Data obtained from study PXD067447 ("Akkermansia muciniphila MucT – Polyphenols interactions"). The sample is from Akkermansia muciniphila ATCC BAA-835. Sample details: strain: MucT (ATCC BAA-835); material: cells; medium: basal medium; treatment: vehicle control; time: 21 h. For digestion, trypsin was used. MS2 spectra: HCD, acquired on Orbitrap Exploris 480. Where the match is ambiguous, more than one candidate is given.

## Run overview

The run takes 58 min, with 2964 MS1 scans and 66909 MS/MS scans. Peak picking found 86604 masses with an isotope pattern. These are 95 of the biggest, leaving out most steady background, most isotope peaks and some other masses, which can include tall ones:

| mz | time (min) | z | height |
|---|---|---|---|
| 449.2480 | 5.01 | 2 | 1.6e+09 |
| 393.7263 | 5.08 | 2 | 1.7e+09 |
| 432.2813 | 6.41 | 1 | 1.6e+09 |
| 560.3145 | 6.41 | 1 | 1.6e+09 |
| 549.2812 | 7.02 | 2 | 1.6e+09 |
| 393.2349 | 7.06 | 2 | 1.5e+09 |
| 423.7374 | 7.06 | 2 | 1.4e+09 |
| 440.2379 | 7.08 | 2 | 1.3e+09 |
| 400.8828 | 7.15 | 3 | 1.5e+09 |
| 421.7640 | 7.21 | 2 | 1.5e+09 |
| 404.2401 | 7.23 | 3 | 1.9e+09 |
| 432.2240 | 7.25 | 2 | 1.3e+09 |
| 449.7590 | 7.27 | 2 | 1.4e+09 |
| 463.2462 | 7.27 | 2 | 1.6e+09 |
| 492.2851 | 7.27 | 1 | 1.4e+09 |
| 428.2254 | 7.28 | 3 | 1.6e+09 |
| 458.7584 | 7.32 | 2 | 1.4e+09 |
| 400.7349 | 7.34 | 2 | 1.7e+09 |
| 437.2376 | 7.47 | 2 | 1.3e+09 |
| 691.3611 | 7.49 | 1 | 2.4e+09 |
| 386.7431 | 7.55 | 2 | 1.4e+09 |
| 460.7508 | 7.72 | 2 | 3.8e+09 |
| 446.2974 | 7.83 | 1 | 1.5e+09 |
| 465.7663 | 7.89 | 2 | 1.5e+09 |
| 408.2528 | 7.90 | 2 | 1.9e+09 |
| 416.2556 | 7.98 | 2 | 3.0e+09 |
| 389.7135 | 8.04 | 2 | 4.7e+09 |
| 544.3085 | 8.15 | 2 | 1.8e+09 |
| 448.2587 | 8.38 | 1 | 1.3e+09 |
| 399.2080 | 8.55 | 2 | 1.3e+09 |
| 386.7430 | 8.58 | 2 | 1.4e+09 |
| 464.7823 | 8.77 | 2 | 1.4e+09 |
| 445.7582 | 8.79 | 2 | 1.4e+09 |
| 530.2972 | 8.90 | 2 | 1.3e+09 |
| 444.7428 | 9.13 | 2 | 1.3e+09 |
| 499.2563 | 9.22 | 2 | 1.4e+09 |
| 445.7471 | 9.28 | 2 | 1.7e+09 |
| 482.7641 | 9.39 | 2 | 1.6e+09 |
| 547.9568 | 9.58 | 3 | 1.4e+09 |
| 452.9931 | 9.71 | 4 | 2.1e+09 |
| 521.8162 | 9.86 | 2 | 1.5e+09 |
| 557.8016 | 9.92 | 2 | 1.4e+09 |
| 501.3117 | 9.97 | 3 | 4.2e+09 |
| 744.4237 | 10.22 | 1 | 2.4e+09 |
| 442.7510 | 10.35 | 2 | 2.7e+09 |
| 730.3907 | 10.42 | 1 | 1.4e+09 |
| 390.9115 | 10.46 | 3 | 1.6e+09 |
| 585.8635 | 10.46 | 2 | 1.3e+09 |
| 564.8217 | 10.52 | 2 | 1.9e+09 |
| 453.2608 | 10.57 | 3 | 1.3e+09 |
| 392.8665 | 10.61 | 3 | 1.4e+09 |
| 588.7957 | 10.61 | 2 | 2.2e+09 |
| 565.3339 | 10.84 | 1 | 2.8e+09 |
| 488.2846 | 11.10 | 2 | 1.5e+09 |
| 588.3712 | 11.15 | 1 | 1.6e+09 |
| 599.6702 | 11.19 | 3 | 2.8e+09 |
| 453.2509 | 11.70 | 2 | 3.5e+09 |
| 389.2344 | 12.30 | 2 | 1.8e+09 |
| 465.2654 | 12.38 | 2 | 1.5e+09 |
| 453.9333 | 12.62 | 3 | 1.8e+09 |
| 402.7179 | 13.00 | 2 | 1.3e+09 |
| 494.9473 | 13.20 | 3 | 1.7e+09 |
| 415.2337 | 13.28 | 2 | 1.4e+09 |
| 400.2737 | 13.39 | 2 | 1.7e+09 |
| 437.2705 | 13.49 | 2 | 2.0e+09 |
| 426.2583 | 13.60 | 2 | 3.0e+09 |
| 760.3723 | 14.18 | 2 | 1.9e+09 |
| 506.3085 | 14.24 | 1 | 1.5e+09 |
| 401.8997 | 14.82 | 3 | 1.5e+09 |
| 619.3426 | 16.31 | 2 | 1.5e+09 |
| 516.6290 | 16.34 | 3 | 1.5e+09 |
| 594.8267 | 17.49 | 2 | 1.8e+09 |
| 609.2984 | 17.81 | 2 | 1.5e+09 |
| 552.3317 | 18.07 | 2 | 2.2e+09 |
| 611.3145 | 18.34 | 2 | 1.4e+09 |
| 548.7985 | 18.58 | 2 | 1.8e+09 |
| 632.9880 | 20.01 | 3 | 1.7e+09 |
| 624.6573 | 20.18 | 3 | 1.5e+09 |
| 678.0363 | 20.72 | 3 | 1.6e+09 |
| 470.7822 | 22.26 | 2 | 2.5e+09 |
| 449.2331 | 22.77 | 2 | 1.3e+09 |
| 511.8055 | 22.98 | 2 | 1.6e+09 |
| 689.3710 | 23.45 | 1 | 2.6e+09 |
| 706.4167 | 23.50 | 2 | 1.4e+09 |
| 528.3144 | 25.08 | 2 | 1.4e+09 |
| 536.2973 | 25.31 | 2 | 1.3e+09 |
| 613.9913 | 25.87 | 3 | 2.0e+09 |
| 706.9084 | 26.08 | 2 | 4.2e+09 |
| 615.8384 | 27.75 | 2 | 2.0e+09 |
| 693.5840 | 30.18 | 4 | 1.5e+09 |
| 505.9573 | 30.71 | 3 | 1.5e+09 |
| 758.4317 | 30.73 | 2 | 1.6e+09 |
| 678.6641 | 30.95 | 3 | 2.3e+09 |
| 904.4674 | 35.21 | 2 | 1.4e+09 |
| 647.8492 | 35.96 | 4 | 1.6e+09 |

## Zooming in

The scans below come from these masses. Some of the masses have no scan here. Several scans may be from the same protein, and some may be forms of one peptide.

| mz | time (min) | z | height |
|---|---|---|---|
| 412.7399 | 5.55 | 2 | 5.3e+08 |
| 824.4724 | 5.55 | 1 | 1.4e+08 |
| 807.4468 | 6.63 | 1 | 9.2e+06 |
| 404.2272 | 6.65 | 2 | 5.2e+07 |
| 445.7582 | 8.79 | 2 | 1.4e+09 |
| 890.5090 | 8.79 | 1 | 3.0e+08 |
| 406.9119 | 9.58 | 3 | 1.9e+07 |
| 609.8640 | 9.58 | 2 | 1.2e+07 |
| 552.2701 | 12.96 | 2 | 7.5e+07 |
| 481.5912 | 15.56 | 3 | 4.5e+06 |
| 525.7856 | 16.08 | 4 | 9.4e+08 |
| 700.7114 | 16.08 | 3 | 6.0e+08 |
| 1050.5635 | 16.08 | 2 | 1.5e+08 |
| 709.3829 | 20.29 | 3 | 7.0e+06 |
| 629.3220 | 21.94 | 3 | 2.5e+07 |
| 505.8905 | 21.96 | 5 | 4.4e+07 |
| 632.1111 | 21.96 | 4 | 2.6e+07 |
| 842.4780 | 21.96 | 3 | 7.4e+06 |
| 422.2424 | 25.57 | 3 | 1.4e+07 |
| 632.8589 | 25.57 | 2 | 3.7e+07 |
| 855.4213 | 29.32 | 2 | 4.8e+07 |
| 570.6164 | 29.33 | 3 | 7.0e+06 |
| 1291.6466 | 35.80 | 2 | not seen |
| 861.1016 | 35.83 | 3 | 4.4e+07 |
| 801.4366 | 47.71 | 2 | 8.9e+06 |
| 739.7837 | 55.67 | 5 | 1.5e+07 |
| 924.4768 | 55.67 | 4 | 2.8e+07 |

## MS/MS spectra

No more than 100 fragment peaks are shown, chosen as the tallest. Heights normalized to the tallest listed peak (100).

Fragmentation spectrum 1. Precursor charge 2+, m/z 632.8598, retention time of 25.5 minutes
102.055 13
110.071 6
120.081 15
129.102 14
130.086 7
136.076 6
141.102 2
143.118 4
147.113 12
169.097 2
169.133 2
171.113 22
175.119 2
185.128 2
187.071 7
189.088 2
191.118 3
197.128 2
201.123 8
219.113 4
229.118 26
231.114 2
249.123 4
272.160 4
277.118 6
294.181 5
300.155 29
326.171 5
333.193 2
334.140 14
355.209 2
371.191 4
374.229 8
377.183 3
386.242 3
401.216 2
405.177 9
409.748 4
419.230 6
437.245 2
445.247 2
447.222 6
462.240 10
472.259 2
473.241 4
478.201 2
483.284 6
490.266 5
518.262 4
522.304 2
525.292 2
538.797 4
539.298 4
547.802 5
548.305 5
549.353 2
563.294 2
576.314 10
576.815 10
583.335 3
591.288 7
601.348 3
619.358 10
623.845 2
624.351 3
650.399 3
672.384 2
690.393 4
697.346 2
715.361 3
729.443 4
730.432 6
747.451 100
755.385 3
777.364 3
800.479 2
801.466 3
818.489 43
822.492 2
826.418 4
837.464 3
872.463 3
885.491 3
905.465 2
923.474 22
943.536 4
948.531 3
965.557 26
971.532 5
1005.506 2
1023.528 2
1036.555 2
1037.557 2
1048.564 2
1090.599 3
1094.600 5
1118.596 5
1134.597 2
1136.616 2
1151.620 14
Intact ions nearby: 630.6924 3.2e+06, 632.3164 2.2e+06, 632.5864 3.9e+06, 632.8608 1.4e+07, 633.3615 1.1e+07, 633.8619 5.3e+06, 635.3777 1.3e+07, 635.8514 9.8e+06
Interpretation: LGEFAPTRVFK
Probability correct: 99%
Peak assignments: 747.45 y_6, 818.49 y_7, 300.16 b_3, 965.56 y_8, 171.11 b_2, 120.08 imm F, 1151.62 y_10, 129.10 y_1-H2O, 334.14 int(GEF), 102.06 imm E, 147.11 y_1, 576.82 y_10^2+i, 576.31 y_10^2, 405.18 int(GEFA), 374.23 y_6^2, 130.09 y_1-NH3, 187.07 int(GE), 419.23 a_4, 277.12 int(EF), 447.22 b_4, 483.28 y_8^2, 294.18 y_2, 1118.60 b_10, 971.53 b_9, 547.80 y_9^2, 548.31 y_9^2+i, 490.27 a_5, 1094.60 y_9, 729.44 y_6-H2O, 143.12 a_2, 272.16 a_3, 539.30 y_9-H2O^2+i, 538.80 y_9-H2O^2, 409.75 y_7^2, 943.54 a_9, 249.12 int(EF-CO), 219.11 int(FA), 518.26 b_5, 801.47 y_7-NH3, 872.46 b_8, 650.40 y_5, 191.12 int(FA-CO), 948.53 y_8-NH3, 601.35 int(PTRVF), 1090.60 a_10, 141.10 int(AP-CO), 169.10 int(AP), 355.21 int(PTR), 800.48 y_7-H2O, 623.85 p-H2O^2, 549.35 y_4, 1134.60 y_10-NH3

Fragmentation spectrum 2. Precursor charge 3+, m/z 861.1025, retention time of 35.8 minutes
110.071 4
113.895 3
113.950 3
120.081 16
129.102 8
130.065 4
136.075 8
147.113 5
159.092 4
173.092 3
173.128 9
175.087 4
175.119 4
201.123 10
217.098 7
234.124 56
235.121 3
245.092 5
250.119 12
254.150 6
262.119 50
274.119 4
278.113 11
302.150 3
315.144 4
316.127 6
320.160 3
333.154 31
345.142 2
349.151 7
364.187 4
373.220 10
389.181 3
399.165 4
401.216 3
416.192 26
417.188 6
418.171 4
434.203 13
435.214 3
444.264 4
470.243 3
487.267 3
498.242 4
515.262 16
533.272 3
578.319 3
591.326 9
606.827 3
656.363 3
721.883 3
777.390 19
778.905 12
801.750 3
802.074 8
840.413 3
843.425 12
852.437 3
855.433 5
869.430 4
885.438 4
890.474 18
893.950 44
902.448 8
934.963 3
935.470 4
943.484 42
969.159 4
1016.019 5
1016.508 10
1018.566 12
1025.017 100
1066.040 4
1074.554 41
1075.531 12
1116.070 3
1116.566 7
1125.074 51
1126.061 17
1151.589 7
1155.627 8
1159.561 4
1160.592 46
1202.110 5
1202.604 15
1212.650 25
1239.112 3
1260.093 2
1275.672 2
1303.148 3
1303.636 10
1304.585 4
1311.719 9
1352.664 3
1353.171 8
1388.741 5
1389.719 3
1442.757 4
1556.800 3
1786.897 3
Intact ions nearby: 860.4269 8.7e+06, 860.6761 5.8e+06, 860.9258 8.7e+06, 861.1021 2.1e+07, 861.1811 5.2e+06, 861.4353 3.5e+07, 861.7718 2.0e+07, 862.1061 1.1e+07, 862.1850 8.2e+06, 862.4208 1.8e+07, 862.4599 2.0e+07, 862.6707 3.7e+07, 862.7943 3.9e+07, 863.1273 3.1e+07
Interpretation: NFATVYVTENMVGHKLGEFAPTR
Probability correct: 99%
Peak assignments: 1025.02 y_18^2, 234.12 a_2, 1125.07 y_20^2, 262.12 b_2, 1160.59 y_21^2, 893.95 y_16^2, 943.48 y_17^2, 1074.55 y_19^2, 333.15 b_3, 416.19 b_4-H2O, 1212.65 y_11, 777.39 y_7, 890.47 y_8, 515.26 b_5-H2O, 120.08 imm F, 434.20 b_4, 1018.57 y_9, 843.43 y_15^2, 778.91 y_14^2, 373.22 y_3, 1016.51 y_18-NH3^2, 201.12 int(TV), 173.13 int(TV-CO), 1311.72 y_12, 591.33 y_5, 1155.63 y_10, 136.08 imm Y, 1151.59 y_21-H2O^2, 1116.57 y_20-NH3^2, 316.13 b_3-NH3, 245.09 b_2-NH3, 1016.02 y_18-H2O^2, 855.43 p-NH3^3, 935.47 y_17-NH3^2+i, 364.19 int(TVY), 315.14 b_3-H2O, 175.12 y_1, 1066.04 y_19-NH3^2, 1442.76 y_13, 110.07 imm H, 885.44 y_16-NH3^2, 1556.80 y_14, 934.96 y_17-NH3^2, 173.09 int(AT), 302.15 int(FAT-H2O), 533.27 b_5, 656.36 y_12^2, 606.83 y_11^2, 1786.90 y_16, 1116.07 y_20-H2O^2, 578.32 y_10^2, 721.88 y_13^2, 320.16 int(FAT), 345.14 int(TEN)

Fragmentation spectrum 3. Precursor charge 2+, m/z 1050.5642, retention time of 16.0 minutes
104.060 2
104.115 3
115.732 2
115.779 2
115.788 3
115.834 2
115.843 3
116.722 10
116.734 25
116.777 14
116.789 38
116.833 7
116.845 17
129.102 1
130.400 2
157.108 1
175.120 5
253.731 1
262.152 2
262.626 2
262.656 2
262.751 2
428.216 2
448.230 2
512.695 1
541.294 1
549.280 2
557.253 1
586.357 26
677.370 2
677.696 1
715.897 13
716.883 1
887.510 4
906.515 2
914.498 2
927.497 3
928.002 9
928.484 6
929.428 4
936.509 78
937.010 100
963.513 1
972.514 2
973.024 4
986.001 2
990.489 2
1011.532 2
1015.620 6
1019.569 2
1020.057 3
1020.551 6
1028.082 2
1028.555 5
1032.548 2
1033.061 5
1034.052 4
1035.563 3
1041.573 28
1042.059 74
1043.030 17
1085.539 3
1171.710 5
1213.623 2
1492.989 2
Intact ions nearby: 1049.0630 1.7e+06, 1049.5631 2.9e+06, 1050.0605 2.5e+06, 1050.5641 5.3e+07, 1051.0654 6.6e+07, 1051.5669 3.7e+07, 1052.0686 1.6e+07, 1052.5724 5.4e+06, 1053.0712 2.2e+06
Interpretation: IDAQLESGDRKPIKTWSR
Probability correct: 99%
Peak assignments: 937.01 y_16^2+i, 936.51 y_16^2, 1042.06 p-NH3^2, 1041.57 p-H2O^2, 586.36 y_9^2, 715.90 y_12^2, 928.00 y_16-NH3^2, 1015.62 y_8, 175.12 y_1, 1171.71 y_9, 887.51 y_7, 929.43 b_9, 1085.54 b_10, 927.50 y_16-H2O^2, 1213.62 b_11, 428.22 b_4, 677.37 y_5, 549.28 y_4, 262.15 y_2, 448.23 y_3, 157.11 y_1-H2O, 963.51 b_17^2, 541.29 b_5

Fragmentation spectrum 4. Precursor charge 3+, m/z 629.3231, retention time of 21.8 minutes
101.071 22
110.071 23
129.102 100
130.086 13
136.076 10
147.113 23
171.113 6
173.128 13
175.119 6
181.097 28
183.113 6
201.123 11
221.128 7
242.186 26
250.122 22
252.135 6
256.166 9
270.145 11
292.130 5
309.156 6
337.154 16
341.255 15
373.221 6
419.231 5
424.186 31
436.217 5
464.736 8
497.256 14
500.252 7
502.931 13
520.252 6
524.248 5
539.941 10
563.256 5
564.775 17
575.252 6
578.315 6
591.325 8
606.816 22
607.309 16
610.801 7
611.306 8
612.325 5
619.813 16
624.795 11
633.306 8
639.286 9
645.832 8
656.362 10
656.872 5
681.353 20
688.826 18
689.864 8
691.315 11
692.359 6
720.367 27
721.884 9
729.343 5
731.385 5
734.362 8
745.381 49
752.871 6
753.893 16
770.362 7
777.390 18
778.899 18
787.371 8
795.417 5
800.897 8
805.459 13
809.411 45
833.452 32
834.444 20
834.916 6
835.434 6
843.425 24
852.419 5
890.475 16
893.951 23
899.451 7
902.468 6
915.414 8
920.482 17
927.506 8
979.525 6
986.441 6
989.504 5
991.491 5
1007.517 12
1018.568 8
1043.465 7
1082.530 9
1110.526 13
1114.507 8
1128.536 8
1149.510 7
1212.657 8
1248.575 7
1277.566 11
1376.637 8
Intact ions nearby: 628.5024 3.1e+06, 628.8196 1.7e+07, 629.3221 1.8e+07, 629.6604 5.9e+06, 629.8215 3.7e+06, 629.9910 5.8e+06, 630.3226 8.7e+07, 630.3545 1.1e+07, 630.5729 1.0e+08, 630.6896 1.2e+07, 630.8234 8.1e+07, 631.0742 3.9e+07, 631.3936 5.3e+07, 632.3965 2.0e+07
Relative to scan 2, this peptide measures about 695.34 Da lighter. Recurring here: scan 2's y_9, y_10^2, y_11, y_12^2, y_13^2, y_14^2, y_15^2 and y_16^2.
Interpretation: VTENMVGHKLGEFAPTR
Probability correct: 99%
Peak assignments: 720.37 y_6, 843.43 y_15^2, 110.07 imm H, 893.95 y_16^2, 778.90 y_14^2, 777.39 y_7, 890.48 y_8, 173.13 a_2, 270.15 int(APT), 201.12 b_2, 656.36 y_12^2, 721.88 y_13^2, 1018.57 y_9, 591.33 y_5, 1212.66 y_11, 252.14 int(APT-H2O), 575.25 b_5, 175.12 y_1, 834.92 y_15-NH3^2, 578.32 y_10^2, 373.22 y_3, 183.11 b_2-H2O

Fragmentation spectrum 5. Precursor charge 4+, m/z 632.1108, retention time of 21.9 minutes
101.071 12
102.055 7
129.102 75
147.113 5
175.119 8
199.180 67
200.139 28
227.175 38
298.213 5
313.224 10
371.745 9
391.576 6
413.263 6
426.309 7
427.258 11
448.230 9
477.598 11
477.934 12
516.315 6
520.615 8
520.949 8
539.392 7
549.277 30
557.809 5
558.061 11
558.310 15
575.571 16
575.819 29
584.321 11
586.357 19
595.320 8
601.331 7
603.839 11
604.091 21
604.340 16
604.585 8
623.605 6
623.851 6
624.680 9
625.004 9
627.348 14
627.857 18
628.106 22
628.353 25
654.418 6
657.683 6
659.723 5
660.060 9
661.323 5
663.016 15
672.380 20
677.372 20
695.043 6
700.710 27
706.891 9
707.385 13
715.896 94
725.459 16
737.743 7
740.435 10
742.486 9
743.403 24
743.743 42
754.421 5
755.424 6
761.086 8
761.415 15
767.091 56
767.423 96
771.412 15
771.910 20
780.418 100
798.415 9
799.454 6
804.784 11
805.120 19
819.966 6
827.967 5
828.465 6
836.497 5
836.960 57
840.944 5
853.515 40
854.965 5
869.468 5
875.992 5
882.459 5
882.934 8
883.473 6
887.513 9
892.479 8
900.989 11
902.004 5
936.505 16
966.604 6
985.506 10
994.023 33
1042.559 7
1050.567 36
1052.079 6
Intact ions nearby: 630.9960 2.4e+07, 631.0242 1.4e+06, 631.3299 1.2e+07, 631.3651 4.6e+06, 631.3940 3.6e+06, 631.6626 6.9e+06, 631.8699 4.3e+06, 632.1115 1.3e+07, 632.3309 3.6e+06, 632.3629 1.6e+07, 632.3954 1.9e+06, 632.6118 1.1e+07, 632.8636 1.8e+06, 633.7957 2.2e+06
Against scan 3, this peptide measures about 425.30 Da heavier. Recurring here: scan 3's y_1, y_3, y_4, y_5, y_7, y_9^2, y_12^2 and y_16^2. Shifted by that mass: that scan's b_4 to 853.52 (b_8 here), b_5 to 966.60 (b_9 here).
Interpretation: LLAKIDAQLESGDRKPIKTWSR
Probability correct: 99%
Peak assignments: 780.42 y_13^2, 767.42 y_20^3+i, 715.90 y_12^2, 199.18 a_2, 836.96 y_14^2, 767.09 y_20^3, 743.74 y_19^3+i, 853.52 b_8, 227.18 b_2, 1050.57 y_18^2, 994.02 y_17^2, 549.28 y_4, 575.82 y_20^4+i, 200.14 int(AK), 700.71 y_18^3, 628.35 p-NH3^4+2i, 743.40 y_19^3, 628.11 p-NH3^4+i, 604.09 y_21^4+i, 771.91 y_13-NH3^2, 672.38 y_11^2, 677.37 y_5, 586.36 y_9^2, 805.12 y_21^3+i, 627.86 p-NH3^4, 575.57 y_20^4, 936.51 y_16^2, 725.46 b_7, 604.34 y_21^4+2i, 663.02 y_17^3, 558.31 y_14^3, 771.41 y_13-H2O^2, 707.39 y_12-NH3^2, 477.93 y_12^3+i, 101.07 imm Q, 804.78 y_21^3, 477.60 y_12^3, 558.06 y_19^4+i, 900.99 y_15^2, 427.26 b_8^2, 603.84 y_21^4, 985.51 y_17-NH3^2, 313.22 int(LAK), 660.06 b_18^3+i, 448.23 y_3, 624.68 y_16^3, 706.89 y_12-H2O^2, 887.51 y_7, 175.12 y_1, 520.95 y_13^3+i, 892.48 y_15-NH3^2, 520.62 y_13^3, 539.39 b_5, 102.06 imm E, 426.31 b_4, 966.60 b_9, 654.42 b_6, 819.97 b_15^2, 755.42 b_20^3, 298.21 b_3, 836.50 b_8-NH3, 659.72 b_18^3, 557.81 y_19^4

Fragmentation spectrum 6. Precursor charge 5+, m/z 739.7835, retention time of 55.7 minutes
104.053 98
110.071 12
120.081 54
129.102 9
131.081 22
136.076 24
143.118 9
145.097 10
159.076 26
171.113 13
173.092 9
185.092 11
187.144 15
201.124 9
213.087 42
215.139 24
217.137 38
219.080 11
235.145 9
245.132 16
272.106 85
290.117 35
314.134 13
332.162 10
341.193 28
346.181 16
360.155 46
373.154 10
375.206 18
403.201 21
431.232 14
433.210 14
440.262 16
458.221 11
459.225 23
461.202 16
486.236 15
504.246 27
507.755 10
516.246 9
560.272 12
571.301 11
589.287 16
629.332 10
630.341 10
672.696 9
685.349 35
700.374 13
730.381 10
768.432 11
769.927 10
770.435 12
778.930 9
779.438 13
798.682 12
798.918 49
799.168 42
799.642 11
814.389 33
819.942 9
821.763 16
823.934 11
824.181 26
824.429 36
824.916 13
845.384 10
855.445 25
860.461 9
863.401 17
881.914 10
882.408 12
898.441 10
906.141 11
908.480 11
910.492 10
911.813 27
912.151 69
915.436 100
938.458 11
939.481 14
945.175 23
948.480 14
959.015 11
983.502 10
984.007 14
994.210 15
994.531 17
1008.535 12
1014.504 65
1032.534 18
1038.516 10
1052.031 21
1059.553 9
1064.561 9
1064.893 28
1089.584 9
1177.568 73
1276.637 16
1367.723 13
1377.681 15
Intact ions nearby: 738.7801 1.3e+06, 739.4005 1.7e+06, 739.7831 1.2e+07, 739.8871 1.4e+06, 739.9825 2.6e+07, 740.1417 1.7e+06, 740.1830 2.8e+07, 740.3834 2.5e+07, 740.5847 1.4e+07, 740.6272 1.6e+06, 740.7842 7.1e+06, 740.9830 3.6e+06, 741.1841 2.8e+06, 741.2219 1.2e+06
Interpretation: ASMITPDFVGLTFLVHAGKNFATVYVTENMVGHK
Probability correct: 99%
Peak assignments: 915.44 y_8, 104.05 imm M, 272.11 b_3-H2O, 1177.57 y_10, 912.15 y_25^3+i, 1014.50 y_9, 120.08 imm F, 360.16 int(PDF), 213.09 int(PD), 217.14 int(MI-CO), 685.35 y_6, 290.12 b_3, 814.39 y_7, 341.19 y_3, 504.25 b_5, 911.81 y_25^3, 159.08 b_2, 215.14 int(IT), 136.08 imm Y, 459.23 int(PDFV), 131.08 a_2, 1052.03 y_19^2, 403.20 b_4, 375.21 a_4, 863.40 b_8, 245.13 int(MI), 589.29 y_10^2, 346.18 int(MIT), 440.26 y_4, 461.20 int(TPDF), 1276.64 y_11, 187.14 int(IT-CO), 486.24 b_5-H2O, 1377.68 y_12, 433.21 int(SMIT), 984.01 y_18^2+i, 171.11 int(GL), 314.13 int(TPD), 110.07 imm H, 571.30 y_5, 458.22 y_8^2, 219.08 int(SM), 185.09 int(PD-CO), 983.50 y_18^2, 145.10 int(AT-CO), 507.76 y_9^2, 845.38 b_8-H2O, 629.33 int(PDFVGL), 332.16 int(SMI), 129.10 y_1-H2O, 173.09 int(AT), 516.25 int(PDFVG), 201.12 int(TV), 143.12 int(GL-CO)

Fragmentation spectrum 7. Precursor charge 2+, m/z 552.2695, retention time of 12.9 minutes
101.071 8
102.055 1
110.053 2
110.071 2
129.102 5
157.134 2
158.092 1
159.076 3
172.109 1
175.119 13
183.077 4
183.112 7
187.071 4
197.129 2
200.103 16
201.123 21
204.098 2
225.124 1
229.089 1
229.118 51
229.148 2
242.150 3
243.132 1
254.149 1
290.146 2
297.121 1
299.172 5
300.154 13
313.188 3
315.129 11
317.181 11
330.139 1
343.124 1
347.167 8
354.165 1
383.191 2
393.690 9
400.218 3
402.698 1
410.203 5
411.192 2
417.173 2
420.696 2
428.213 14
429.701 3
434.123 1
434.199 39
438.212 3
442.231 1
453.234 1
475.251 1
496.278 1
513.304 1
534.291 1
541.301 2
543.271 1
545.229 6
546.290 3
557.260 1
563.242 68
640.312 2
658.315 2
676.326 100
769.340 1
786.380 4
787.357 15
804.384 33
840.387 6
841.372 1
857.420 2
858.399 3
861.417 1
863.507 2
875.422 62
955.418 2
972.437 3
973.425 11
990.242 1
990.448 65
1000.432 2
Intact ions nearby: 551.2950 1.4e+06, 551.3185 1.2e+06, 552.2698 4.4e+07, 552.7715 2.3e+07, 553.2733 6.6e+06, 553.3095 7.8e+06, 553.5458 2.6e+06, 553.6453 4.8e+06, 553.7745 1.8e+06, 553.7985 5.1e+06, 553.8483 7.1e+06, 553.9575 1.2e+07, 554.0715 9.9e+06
Relative to scan 3, the neutral mass is about 996.59 Da lighter. Shared peaks include that scan's b_4, b_5 and y_1. Moved by the same mass, divided by the ion's charge: that scan's y_16^2 to 438.21 (y_8^2 here).
Interpretation: IDAQLESGDR
Probability correct: 99%
Peak assignments: 676.33 y_6, 563.24 y_5, 990.45 y_9, 875.42 y_8, 229.12 b_2, 434.20 y_4, 804.38 y_7, 201.12 a_2, 200.10 int(AQ), 787.36 y_7-NH3, 428.21 b_4, 300.15 b_3, 175.12 y_1, 315.13 int(DAQ), 973.43 y_9-NH3, 393.69 y_7-H2O^2, 101.07 imm Q, 347.17 y_3, 545.23 y_5-H2O, 410.20 b_4-H2O, 786.38 y_7-H2O, 187.07 int(DA), 313.19 int(AQL), 429.70 y_8-NH3^2, 858.40 y_8-NH3, 400.22 a_4, 972.44 y_9-H2O, 242.15 int(QL), 159.08 int(DA-CO), 438.21 y_8^2, 417.17 y_4-NH3, 541.30 b_5, 290.15 y_2, 658.32 y_6-H2O, 402.70 y_7^2, 225.12 int(LE-H2O), 513.30 a_5, 243.13 int(LE), 102.06 imm E, 330.14 y_3-NH3, 442.23 int(AQLE), 172.11 int(AQ-CO), 158.09 y_1-NH3

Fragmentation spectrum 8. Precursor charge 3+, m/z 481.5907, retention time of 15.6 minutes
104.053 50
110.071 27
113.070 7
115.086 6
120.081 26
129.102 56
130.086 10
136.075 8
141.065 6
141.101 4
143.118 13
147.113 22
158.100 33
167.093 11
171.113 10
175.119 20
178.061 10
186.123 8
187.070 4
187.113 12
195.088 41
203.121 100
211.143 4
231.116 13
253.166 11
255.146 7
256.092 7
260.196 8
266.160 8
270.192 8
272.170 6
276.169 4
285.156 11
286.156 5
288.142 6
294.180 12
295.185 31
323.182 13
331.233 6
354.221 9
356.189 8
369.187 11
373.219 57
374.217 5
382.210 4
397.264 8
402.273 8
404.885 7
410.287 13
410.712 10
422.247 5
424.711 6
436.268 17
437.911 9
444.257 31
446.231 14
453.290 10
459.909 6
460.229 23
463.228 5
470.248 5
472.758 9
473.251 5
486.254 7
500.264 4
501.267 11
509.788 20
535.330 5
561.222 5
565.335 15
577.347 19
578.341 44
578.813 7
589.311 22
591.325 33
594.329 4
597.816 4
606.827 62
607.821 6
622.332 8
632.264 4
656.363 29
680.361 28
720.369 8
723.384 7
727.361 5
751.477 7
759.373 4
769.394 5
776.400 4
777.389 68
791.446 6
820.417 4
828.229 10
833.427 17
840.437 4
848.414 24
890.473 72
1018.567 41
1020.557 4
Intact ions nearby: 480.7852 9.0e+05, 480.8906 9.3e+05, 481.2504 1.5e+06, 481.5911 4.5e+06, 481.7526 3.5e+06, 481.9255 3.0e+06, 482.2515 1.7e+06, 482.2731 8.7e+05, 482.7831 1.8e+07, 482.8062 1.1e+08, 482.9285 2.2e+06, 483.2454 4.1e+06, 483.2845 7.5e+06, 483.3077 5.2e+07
Relative to scan 4, the neutral mass is about 443.20 Da lighter. The peaks in common include that scan's y_1, y_3, y_5, y_6, y_7, y_8, y_9 and y_12^2.
Interpretation: MVGHKLGEFAPTR
Probability correct: 99%
Peak assignments: 203.12 a_2, 890.47 y_8, 777.39 y_7, 606.83 y_11^2, 373.22 y_3, 104.05 imm M, 195.09 int(GH), 1018.57 y_9, 591.33 y_5, 444.26 y_4, 656.36 y_12^2, 110.07 imm H, 120.08 imm F, 175.12 y_1, 509.79 y_9^2, 436.27 int(GHKL), 231.12 b_2, 323.18 int(GHK), 143.12 int(LG-CO), 187.11 y_3^2, 167.09 int(GH-CO), 171.11 int(LG), 437.91 y_12^3, 720.37 y_6, 356.19 y_3-NH3, 266.16 int(HK), 404.89 y_11^3, 597.82 y_11-H2O^2, 759.37 y_7-H2O, 187.07 int(GE), 276.17 y_2

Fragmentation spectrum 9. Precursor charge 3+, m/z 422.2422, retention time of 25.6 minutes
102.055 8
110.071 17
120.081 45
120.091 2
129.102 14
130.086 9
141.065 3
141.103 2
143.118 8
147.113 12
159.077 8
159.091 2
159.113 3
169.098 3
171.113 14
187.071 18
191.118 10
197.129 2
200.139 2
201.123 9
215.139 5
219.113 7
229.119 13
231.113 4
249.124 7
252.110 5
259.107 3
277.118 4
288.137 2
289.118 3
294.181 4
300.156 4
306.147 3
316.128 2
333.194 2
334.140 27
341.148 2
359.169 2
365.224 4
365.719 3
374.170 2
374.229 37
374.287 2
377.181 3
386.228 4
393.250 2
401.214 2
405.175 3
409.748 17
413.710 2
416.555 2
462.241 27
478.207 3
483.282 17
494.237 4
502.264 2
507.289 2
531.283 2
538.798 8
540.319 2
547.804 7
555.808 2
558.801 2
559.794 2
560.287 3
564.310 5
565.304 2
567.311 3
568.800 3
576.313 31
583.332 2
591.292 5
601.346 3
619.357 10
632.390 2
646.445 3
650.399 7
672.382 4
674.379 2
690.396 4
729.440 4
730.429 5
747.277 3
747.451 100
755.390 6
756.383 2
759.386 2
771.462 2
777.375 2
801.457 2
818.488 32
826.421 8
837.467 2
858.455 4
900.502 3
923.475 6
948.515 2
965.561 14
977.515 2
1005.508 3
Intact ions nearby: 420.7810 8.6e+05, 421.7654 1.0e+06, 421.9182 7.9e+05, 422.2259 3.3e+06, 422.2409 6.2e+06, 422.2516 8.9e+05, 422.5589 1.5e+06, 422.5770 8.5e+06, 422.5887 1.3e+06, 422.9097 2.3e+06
The same neutral mass as scan 1, at another charge and at about the same time. The peaks in common include scan 1's y_6, y_6^2, y_7, y_7^2, y_8, y_8^2, y_9^2 and y_10^2.
Interpretation: LGEFAPTRVFK
Probability correct: 99%
Peak assignments: 747.45 y_6, 120.08 imm F, 374.23 y_6^2, 818.49 y_7, 576.31 y_10^2, 334.14 int(GEF), 187.07 int(GE), 483.28 y_8^2, 409.75 y_7^2, 129.10 y_1-H2O, 171.11 b_2, 965.56 y_8, 147.11 y_1, 191.12 int(FA-CO), 130.09 y_1-NH3, 159.08 int(GE-CO), 538.80 y_9-H2O^2, 102.06 imm E, 143.12 a_2, 650.40 y_5, 547.80 y_9^2, 219.11 int(FA), 249.12 int(EF-CO), 730.43 y_6-NH3, 277.12 int(EF), 365.22 y_6-H2O^2, 300.16 b_3, 729.44 y_6-H2O, 294.18 y_2, 259.11 int(EF-H2O), 567.31 y_10-H2O^2, 169.10 int(AP), 365.72 y_6-NH3^2, 405.18 int(GEFA), 601.35 int(PTRVF), 316.13 int(GEF-H2O), 801.46 y_7-NH3, 141.10 int(AP-CO), 632.39 y_5-H2O, 393.25 y_3, 197.13 y_3^2

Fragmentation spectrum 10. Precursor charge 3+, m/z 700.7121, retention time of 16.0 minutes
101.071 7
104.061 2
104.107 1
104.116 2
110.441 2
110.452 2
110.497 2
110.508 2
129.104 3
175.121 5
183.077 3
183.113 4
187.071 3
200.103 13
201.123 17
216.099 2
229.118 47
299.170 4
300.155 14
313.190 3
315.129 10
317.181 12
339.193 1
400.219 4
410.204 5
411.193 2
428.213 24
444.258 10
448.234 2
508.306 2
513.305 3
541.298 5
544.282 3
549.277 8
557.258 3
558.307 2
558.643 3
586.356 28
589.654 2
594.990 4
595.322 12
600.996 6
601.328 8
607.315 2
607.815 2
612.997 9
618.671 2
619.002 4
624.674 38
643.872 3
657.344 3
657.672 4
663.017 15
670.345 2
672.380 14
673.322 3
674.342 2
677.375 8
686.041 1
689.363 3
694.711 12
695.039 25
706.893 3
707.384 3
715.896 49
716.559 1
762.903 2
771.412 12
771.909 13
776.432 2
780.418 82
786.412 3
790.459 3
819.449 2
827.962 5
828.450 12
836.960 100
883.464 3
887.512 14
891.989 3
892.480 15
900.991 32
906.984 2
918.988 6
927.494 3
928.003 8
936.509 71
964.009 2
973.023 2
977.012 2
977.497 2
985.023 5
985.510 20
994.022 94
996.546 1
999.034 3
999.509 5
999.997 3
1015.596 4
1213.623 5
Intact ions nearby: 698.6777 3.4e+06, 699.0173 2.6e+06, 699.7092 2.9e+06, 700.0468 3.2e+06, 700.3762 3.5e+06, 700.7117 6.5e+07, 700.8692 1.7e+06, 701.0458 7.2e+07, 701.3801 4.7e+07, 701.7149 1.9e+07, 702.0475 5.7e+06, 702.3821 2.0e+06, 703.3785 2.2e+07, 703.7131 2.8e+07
The same neutral mass as scan 3, at another charge and at about the same time. Shared peaks include scan 3's y_1, y_3, y_4, y_5, y_7, y_9^2, y_12^2 and y_16^2.
Interpretation: IDAQLESGDRKPIKTWSR
Probability correct: 99%
Peak assignments: 836.96 y_14^2, 994.02 y_17^2, 780.42 y_13^2, 936.51 y_16^2, 715.90 y_12^2, 229.12 b_2, 624.67 y_16^3, 900.99 y_15^2, 586.36 y_9^2, 695.04 p-NH3^3, 428.21 b_4, 985.51 y_17-NH3^2, 201.12 a_2, 663.02 y_17^3, 892.48 y_15-NH3^2, 887.51 y_7, 672.38 y_11^2, 300.16 b_3, 771.91 y_13-NH3^2, 200.10 int(AQ), 771.41 y_13-H2O^2, 694.71 p-H2O^3, 828.45 y_14-NH3^2, 444.26 y_7^2, 315.13 int(DAQ), 677.38 y_5, 549.28 y_4, 601.33 y_15^3+i, 928.00 y_16-NH3^2, 101.07 imm Q, 601.00 y_15^3, 541.30 b_5, 827.96 y_14-H2O^2, 985.02 y_17-H2O^2, 410.20 b_4-H2O, 175.12 y_1, 1213.62 b_11, 400.22 a_4, 1015.60 y_8, 707.38 y_12-NH3^2, 513.31 a_5, 891.99 y_15-H2O^2, 790.46 y_6, 927.49 y_16-H2O^2, 187.07 int(DA), 706.89 y_12-H2O^2, 643.87 y_10^2, 313.19 int(AQL), 776.43 b_14^2, 411.19 b_4-NH3, 508.31 y_8^2, 448.23 y_3, 607.82 b_11^2+i, 670.35 b_6, 607.32 b_11^2, 339.19 y_5^2

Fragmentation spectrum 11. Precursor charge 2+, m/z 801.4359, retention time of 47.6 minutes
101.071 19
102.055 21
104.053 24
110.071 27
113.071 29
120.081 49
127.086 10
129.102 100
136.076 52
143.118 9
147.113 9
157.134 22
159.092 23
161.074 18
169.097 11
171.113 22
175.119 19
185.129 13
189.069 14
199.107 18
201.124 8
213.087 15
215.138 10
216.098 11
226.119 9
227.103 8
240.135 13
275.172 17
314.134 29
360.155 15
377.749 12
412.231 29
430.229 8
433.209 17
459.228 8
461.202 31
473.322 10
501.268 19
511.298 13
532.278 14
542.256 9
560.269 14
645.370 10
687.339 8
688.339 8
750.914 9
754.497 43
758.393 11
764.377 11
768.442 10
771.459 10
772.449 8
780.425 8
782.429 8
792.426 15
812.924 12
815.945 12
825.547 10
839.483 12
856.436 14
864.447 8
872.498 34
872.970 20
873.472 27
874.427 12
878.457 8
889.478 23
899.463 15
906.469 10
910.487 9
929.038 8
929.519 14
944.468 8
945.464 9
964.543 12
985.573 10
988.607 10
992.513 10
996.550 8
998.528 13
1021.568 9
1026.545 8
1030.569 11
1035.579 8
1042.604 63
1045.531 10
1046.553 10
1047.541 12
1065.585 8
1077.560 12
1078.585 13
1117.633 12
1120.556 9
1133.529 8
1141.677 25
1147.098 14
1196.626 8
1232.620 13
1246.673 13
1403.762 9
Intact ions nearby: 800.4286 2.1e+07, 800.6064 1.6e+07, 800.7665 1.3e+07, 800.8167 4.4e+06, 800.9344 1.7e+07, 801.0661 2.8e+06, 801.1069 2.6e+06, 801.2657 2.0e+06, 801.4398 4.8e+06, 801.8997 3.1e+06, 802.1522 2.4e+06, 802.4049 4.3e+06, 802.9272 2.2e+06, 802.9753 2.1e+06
Interpretation: TPDFVGLTFLVHAGK
Probability correct: 99%
Peak assignments: 129.10 y_1-H2O, 1042.60 y_10, 120.08 imm F, 872.50 y_8, 461.20 b_4, 314.13 b_3, 412.23 y_4, 110.07 imm H, 1141.68 y_11, 171.11 a_2, 199.11 b_2, 275.17 y_3, 433.21 a_4, 360.16 int(PDF), 792.43 p-H2O^2, 560.27 b_5, 532.28 a_5, 511.30 y_5, 985.57 y_9, 771.46 y_7, 147.11 y_1, 750.91 y_14^2, 1403.76 y_13, 542.26 b_5-H2O

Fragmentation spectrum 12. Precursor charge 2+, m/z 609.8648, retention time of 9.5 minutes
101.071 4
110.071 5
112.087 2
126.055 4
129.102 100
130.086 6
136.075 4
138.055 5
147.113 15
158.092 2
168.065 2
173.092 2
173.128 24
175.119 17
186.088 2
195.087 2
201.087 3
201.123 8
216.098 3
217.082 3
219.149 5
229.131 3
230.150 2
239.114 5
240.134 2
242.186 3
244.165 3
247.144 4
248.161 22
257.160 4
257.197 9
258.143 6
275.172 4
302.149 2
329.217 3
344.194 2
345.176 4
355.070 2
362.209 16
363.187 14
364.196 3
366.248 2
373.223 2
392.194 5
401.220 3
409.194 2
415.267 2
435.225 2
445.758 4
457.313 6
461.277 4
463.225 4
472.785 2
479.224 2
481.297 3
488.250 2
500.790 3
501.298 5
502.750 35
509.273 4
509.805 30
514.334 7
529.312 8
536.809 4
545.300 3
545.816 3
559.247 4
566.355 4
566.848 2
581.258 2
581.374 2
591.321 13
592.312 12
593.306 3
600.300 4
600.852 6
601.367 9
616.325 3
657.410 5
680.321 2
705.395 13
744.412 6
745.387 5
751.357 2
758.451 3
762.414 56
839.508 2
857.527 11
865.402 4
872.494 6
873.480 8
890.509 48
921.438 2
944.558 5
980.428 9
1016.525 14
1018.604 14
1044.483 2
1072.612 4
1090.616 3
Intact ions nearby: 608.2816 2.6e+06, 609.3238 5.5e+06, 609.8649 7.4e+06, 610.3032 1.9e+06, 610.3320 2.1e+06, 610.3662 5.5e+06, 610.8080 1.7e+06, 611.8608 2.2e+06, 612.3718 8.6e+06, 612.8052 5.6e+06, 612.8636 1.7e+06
Interpretation: SLKKGPFVSQK
Probability correct: 99%
Peak assignments: 129.10 y_1-H2O, 762.41 y_7, 890.51 y_8, 509.81 y_9^2, 173.13 a_2, 362.21 y_3, 147.11 y_1, 1018.60 y_9, 705.40 y_6, 591.32 y_5-NH3, 857.53 b_8, 257.20 int(KK), 201.12 b_2, 873.48 y_8-NH3, 514.33 b_5, 872.49 y_8-H2O, 457.31 b_4, 130.09 y_1-NH3, 600.85 p-H2O^2, 258.14 y_2-NH3, 744.41 y_7-H2O, 501.30 y_9-NH3^2, 745.39 y_7-NH3, 944.56 b_9, 219.15 int(FV-CO), 275.17 y_2, 1072.61 b_10, 247.14 int(FV), 101.07 imm Q, 257.16 y_2-H2O, 566.36 y_10^2, 536.81 b_10^2, 461.28 y_4, 445.76 y_8^2, 345.18 y_3-NH3, 401.22 int(GPFV), 216.10 int(SQ), 242.19 int(LK), 758.45 b_7, 329.22 b_3, 302.15 int(GPF), 344.19 y_3-H2O, 472.79 b_9^2, 839.51 b_8-H2O

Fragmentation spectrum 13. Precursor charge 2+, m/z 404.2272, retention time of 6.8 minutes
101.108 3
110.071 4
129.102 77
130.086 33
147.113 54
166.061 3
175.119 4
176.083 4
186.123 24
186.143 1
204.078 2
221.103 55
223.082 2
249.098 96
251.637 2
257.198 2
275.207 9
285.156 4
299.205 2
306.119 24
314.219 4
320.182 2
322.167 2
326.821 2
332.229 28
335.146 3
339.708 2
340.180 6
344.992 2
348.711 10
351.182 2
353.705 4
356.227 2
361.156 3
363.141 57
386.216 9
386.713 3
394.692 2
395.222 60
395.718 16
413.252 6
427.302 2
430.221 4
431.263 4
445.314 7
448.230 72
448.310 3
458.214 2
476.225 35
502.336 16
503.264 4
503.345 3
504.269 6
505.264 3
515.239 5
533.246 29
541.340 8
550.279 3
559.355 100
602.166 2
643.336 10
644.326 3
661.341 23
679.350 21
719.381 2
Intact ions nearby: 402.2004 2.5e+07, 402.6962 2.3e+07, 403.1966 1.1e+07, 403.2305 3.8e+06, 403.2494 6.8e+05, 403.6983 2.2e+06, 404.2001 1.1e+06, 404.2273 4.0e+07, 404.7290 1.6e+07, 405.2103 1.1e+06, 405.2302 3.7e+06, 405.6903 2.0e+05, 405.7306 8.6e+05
Interpretation: (-17.03)-QHGGIGKK
Probability correct: 99%
Peak assignments: 559.36 y_6, 249.10 b_2, 129.10 y_1-H2O, 448.23 a_5, 395.22 p-H2O^2, 363.14 b_4, 221.10 a_2, 147.11 y_1, 476.23 b_5, 130.09 y_1-NH3, 533.25 b_6, 332.23 y_3, 186.12 int(GK), 306.12 b_3, 661.34 b_7, 502.34 y_5, 395.72 p-NH3^2, 643.34 b_7-H2O, 348.71 y_7^2, 275.21 y_2, 445.31 y_4, 515.24 b_6-H2O, 314.22 y_3-H2O, 110.07 imm H, 285.16 int(GGIG), 101.11 imm K, 335.15 a_4, 257.20 y_2-H2O, 458.21 b_5-H2O, 356.23 int(GIGK), 299.21 int(IGK), 427.30 y_4-H2O, 322.17 b_7-H2O^2

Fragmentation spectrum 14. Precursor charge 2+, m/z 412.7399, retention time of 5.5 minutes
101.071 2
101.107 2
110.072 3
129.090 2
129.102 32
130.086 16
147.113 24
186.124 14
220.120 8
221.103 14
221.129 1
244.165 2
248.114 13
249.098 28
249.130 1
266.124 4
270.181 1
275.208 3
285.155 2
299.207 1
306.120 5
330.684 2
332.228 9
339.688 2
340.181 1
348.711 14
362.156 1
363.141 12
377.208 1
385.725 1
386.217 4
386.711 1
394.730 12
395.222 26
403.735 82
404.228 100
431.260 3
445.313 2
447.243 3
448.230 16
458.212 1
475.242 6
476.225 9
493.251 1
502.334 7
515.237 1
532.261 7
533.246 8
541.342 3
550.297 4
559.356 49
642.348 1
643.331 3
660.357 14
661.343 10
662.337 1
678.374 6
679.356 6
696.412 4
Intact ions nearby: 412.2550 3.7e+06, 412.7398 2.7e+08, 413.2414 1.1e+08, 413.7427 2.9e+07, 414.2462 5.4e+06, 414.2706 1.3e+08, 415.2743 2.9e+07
Compared with scan 13, this peptide measures about 17.03 Da heavier. The peaks in common include scan 13's y_1, y_2, y_3, y_4, y_5, y_6 and y_7^2. Shifted by that mass: that scan's b_2 to 266.12, b_5 to 493.25, b_7 to 678.37.
Interpretation: QHGGIGKK
Probability correct: 99%
Peak assignments: 404.23 p-NH3^2, 403.74 p-H2O^2, 559.36 y_6, 129.10 y_1-H2O, 249.10 b_2-NH3, 147.11 y_1, 130.09 y_1-NH3, 660.36 b_7-H2O, 348.71 y_7^2, 186.12 int(GK), 248.11 b_2-H2O, 363.14 b_4-NH3, 661.34 b_7-NH3, 332.23 y_3, 476.23 b_5-NH3, 533.25 b_6-NH3, 502.33 y_5, 532.26 b_6-H2O, 475.24 b_5-H2O, 678.37 b_7, 306.12 b_3-NH3, 266.12 b_2, 696.41 y_7, 275.21 y_2, 110.07 imm H, 339.69 b_7^2, 101.11 imm K, 445.31 y_4, 101.07 a_1, 285.16 int(GGIG), 330.68 b_7-H2O^2, 493.25 b_5, 362.16 b_4-H2O, 299.21 int(IGK)

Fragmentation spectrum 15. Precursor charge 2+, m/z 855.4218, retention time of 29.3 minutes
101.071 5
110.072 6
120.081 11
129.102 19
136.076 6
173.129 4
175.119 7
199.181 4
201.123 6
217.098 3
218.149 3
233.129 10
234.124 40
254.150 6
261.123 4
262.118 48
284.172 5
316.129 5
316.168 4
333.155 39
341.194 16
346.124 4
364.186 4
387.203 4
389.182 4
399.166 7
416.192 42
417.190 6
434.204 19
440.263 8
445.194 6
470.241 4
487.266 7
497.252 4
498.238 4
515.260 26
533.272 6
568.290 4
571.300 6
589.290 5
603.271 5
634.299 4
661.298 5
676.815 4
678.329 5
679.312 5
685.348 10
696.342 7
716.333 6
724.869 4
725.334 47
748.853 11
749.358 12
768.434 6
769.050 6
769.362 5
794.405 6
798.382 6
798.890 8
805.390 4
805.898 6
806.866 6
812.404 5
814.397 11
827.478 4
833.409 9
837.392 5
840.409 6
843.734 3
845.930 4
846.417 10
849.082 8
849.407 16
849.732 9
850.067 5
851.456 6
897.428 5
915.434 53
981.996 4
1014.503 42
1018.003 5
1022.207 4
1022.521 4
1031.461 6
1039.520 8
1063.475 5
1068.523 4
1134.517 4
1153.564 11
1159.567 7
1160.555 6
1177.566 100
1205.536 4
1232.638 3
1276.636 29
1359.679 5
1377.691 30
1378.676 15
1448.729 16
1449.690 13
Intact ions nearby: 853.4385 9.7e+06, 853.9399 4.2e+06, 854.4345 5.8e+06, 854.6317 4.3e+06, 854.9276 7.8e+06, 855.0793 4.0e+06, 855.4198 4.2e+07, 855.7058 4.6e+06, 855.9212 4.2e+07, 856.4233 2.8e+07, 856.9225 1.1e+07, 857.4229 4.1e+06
Compared with scan 2, the neutral mass is about 871.46 Da lighter. Shared peaks include that scan's b_2, b_3, b_4 and b_5. Shifted by that mass: scan 2's y_10 to 284.17 (y_2 here), y_11 to 341.19 (y_3 here), y_12 to 440.26 (y_4 here), y_13 to 571.30 (y_5 here), y_14 to 685.35 (y_6 here).
Interpretation: NFATVYVTENMVGHK
Probability correct: 99%
Peak assignments: 1177.57 y_10, 915.43 y_8, 262.12 b_2, 416.19 b_4-H2O, 1014.50 y_9, 234.12 a_2, 333.16 b_3, 1377.69 y_12, 1276.64 y_11, 515.26 b_5-H2O, 129.10 y_1-H2O, 434.20 b_4, 341.19 y_3, 1448.73 y_13, 120.08 imm F, 814.40 y_7, 685.35 y_6, 846.42 p-H2O^2, 440.26 y_4, 696.34 b_6, 1159.57 y_10-H2O, 110.07 imm H, 533.27 b_5, 571.30 y_5, 136.08 imm Y, 201.12 int(TV), 1160.56 y_10-NH3, 679.31 b_6-NH3, 589.29 y_10^2, 897.43 y_8-H2O, 678.33 b_6-H2O, 284.17 y_2, 1359.68 y_12-H2O, 316.13 b_3-NH3, 173.13 int(TV-CO), 364.19 int(TVY), 724.87 y_13^2

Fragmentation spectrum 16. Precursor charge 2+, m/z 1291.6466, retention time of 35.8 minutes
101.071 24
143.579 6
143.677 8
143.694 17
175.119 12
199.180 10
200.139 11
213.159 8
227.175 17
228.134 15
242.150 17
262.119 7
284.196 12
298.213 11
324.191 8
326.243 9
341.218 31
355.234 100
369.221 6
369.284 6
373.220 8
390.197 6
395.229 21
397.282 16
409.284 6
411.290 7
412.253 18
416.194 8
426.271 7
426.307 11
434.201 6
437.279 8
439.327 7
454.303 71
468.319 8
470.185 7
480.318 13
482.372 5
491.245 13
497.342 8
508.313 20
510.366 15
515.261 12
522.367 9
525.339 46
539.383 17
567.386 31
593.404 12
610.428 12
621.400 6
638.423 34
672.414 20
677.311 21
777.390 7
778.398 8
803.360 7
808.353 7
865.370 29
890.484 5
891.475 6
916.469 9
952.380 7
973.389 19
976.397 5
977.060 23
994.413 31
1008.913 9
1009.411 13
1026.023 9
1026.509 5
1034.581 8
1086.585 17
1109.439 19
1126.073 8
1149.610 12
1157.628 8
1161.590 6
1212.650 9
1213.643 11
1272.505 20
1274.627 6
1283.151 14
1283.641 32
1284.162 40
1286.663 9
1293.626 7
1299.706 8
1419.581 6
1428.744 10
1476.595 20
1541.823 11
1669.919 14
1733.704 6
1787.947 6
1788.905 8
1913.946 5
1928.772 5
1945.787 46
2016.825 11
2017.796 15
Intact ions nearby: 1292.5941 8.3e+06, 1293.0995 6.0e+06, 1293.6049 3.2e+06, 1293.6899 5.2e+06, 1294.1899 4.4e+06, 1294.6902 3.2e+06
Interpretation: NFATVYVTENMVGHKLGEFAPTR picked at isotope +1
Probability correct: 75%
Runners-up: NFATVYVTEN(+0.98)MVGHKLGEFAPTR 10%
Peak assignments for the first candidate: 515.26 b_5-H2O, 175.12 y_1, 1213.64 y_11+i, 1212.65 y_11, 416.19 b_4-H2O, 778.40 y_7+i, 373.22 y_3, 262.12 b_2, 777.39 y_7, 434.20 b_4

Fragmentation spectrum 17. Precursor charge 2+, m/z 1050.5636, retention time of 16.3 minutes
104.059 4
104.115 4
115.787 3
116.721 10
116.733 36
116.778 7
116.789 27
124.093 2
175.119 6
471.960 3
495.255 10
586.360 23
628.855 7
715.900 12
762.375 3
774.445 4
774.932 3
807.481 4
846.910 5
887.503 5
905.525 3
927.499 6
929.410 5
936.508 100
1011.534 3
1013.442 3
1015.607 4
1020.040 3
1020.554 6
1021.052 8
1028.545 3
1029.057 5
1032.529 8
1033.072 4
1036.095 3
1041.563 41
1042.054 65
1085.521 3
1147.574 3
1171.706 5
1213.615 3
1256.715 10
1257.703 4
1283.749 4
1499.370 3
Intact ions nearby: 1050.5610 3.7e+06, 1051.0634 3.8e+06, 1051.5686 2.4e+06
The same precursor as scan 3 and at about the same time. The peaks in common include scan 3's b_11, y_1, y_7, y_8, y_9, y_9^2, y_12^2 and y_16^2.
Interpretation: IDAQLESGDRKPIKTWSR
Probability correct: 90%
Peak assignments: 936.51 y_16^2, 1042.05 p-NH3^2, 1041.56 p-H2O^2, 586.36 y_9^2, 715.90 y_12^2, 927.50 y_16-H2O^2, 175.12 y_1, 929.41 b_9, 1171.71 y_9, 887.50 y_7, 1015.61 y_8, 1085.52 b_10, 1213.62 b_11

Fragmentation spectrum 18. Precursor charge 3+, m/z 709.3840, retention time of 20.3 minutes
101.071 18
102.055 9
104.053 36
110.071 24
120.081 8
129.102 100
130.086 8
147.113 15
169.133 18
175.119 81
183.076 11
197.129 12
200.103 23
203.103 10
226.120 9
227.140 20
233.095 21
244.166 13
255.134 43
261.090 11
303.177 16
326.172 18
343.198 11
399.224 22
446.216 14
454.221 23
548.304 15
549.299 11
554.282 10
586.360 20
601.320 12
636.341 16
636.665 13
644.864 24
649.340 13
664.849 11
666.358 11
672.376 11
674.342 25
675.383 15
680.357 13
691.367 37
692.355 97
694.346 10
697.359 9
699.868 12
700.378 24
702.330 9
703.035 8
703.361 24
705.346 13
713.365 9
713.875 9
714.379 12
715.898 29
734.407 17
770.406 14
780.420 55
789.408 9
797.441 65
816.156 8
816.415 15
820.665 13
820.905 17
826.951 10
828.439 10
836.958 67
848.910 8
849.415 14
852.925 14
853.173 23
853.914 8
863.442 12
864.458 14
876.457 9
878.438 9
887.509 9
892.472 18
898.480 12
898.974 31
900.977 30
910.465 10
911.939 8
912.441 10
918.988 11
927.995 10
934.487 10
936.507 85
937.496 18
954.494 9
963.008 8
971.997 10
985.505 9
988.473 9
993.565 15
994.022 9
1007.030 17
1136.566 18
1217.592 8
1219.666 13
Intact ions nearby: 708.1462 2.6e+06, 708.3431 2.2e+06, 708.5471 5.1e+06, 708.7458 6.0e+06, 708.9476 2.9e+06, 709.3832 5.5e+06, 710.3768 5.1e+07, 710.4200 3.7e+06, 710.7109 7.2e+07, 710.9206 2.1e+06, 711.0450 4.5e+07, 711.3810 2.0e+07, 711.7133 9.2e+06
Compared with scan 10, this peptide measures about 26.02 Da heavier. The peaks in common include scan 10's y_9^2, y_11^2, y_12^2, y_13^2, y_14^2, y_15^2, y_16^2 and y_17^2. Shifted by that mass: scan 10's b_2 to 255.13, b_3 to 326.17.
Interpretation: (+26.02)-IDAQLESGDRKPIKTWSR
Probability correct: 75%
Peak assignments: 936.51 y_16^2, 175.12 y_1, 836.96 y_14^2, 780.42 y_13^2, 255.13 b_2, 900.98 y_15^2, 715.90 y_12^2, 586.36 y_9^2, 227.14 a_2, 326.17 b_3, 892.47 y_15-NH3^2, 101.07 imm Q, 672.38 y_11^2, 549.30 b_5-H2O, 828.44 y_14-NH3^2, 928.00 y_16-NH3^2, 102.06 imm E, 994.02 y_17^2, 887.51 y_7, 985.51 y_17-NH3^2

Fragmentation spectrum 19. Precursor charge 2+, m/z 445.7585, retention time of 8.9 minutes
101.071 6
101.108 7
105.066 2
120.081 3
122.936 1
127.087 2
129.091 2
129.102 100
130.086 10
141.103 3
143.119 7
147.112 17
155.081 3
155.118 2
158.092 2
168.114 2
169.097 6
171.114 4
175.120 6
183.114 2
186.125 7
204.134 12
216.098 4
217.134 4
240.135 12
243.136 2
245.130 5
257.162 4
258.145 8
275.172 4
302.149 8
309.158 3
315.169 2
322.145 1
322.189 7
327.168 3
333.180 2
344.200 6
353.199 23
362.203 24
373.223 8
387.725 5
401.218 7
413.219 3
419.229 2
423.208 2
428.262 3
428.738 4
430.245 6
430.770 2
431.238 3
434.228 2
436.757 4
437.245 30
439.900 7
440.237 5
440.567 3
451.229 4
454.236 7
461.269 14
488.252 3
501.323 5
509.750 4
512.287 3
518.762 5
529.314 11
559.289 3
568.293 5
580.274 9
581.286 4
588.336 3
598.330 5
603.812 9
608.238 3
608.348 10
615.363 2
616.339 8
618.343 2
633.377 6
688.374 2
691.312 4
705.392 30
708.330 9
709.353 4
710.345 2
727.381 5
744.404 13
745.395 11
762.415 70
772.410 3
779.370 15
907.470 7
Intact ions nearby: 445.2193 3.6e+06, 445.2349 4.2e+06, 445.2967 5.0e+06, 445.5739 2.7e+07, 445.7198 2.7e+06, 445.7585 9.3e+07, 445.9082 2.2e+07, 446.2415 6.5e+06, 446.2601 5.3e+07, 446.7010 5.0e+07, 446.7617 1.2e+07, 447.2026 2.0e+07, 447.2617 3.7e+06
Compared with scan 12, the neutral mass is about 328.21 Da lighter. Shared peaks include that scan's y_1, y_2, y_3, y_4, y_6 and y_7. Moved by the same mass: scan 12's b_5 to 186.13 (b_2 here), b_7 to 430.25 (b_4 here), b_8 to 529.31 (b_5 here), b_9 to 616.34 (b_6 here), b_10 to 744.40 (b_7 here).
Interpretation: KGPFVSQK
Probability correct: 99%
Peak assignments: 129.10 y_1-H2O, 762.42 y_7, 437.25 p-NH3^2, 705.39 y_6, 362.20 y_3, 353.20 y_6^2, 147.11 y_1, 461.27 y_4, 744.40 b_7, 745.40 y_7-NH3, 529.31 b_5, 608.35 y_5, 130.09 y_1-NH3, 302.15 int(GPF), 258.15 y_2-NH3, 616.34 b_6, 401.22 int(GPFV), 186.13 b_2, 101.11 a_1, 169.10 b_2-NH3, 101.07 imm Q, 430.25 b_4, 727.38 b_7-NH3, 245.13 int(PF), 598.33 b_6-H2O, 257.16 y_2-H2O, 436.76 p-H2O^2, 216.10 int(SQ), 275.17 y_2, 217.13 int(PF-CO), 155.08 int(GP), 413.22 b_4-NH3, 120.08 imm F, 512.29 b_5-NH3, 559.29 int(PFVSQ), 127.09 int(GP-CO), 688.37 y_6-NH3, 168.11 b_2-H2O

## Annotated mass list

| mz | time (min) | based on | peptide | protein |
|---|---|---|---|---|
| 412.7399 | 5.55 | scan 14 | QHGGIGKK | rpsS |
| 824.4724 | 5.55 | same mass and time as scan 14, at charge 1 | QHGGIGKK | rpsS |
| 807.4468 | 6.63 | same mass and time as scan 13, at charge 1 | (-17.03)-QHGGIGKK | rpsS |
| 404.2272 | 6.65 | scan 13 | (-17.03)-QHGGIGKK | rpsS |
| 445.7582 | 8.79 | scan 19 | KGPFVSQK | rpsS |
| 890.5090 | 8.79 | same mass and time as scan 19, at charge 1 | KGPFVSQK | rpsS |
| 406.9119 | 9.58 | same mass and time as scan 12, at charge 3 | SLKKGPFVSQK | rpsS |
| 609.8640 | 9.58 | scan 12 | SLKKGPFVSQK | rpsS |
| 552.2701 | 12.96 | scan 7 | IDAQLESGDR | rpsS |
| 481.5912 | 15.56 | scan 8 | MVGHKLGEFAPTR | rpsS |
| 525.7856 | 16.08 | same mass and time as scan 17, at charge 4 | IDAQLESGDRKPIKTWSR | rpsS |
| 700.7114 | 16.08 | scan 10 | IDAQLESGDRKPIKTWSR | rpsS |
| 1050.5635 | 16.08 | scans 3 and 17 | IDAQLESGDRKPIKTWSR | rpsS |
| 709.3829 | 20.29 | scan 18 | (+26.02)-IDAQLESGDRKPIKTWSR (uncertain) | rpsS, if the peptide is right |
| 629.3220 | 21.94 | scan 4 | VTENMVGHKLGEFAPTR | rpsS |
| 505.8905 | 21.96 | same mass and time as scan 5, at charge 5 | LLAKIDAQLESGDRKPIKTWSR | rpsS |
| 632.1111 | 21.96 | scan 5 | LLAKIDAQLESGDRKPIKTWSR | rpsS |
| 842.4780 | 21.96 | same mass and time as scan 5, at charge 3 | LLAKIDAQLESGDRKPIKTWSR | rpsS |
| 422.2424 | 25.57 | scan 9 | LGEFAPTRVFK | rpsS |
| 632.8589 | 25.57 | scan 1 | LGEFAPTRVFK | rpsS |
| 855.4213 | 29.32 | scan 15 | NFATVYVTENMVGHK | rpsS |
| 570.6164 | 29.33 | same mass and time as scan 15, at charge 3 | NFATVYVTENMVGHK | rpsS |
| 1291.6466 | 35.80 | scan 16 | NFATVYVTENMVGHKLGEFAPTR picked at isotope +1 (uncertain) | rpsS |
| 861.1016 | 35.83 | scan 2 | NFATVYVTENMVGHKLGEFAPTR | rpsS |
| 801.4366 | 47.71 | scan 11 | TPDFVGLTFLVHAGK | rpsS |
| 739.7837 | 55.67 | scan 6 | ASMITPDFVGLTFLVHAGKNFATVYVTENMVGHK | rpsS |
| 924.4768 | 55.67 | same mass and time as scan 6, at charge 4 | ASMITPDFVGLTFLVHAGKNFATVYVTENMVGHK | rpsS |

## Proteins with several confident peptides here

- Scans 1, 2, 3, 4, 5, 6, 7, 8, 9, 10, 11, 12, 13, 14, 15, 16, 17 and 19: 13 peptides of Small ribosomal subunit protein uS19 (rpsS, B2UMT6). These scans cover residues 4-89 of its 89 residues. Scan 18 may belong here too.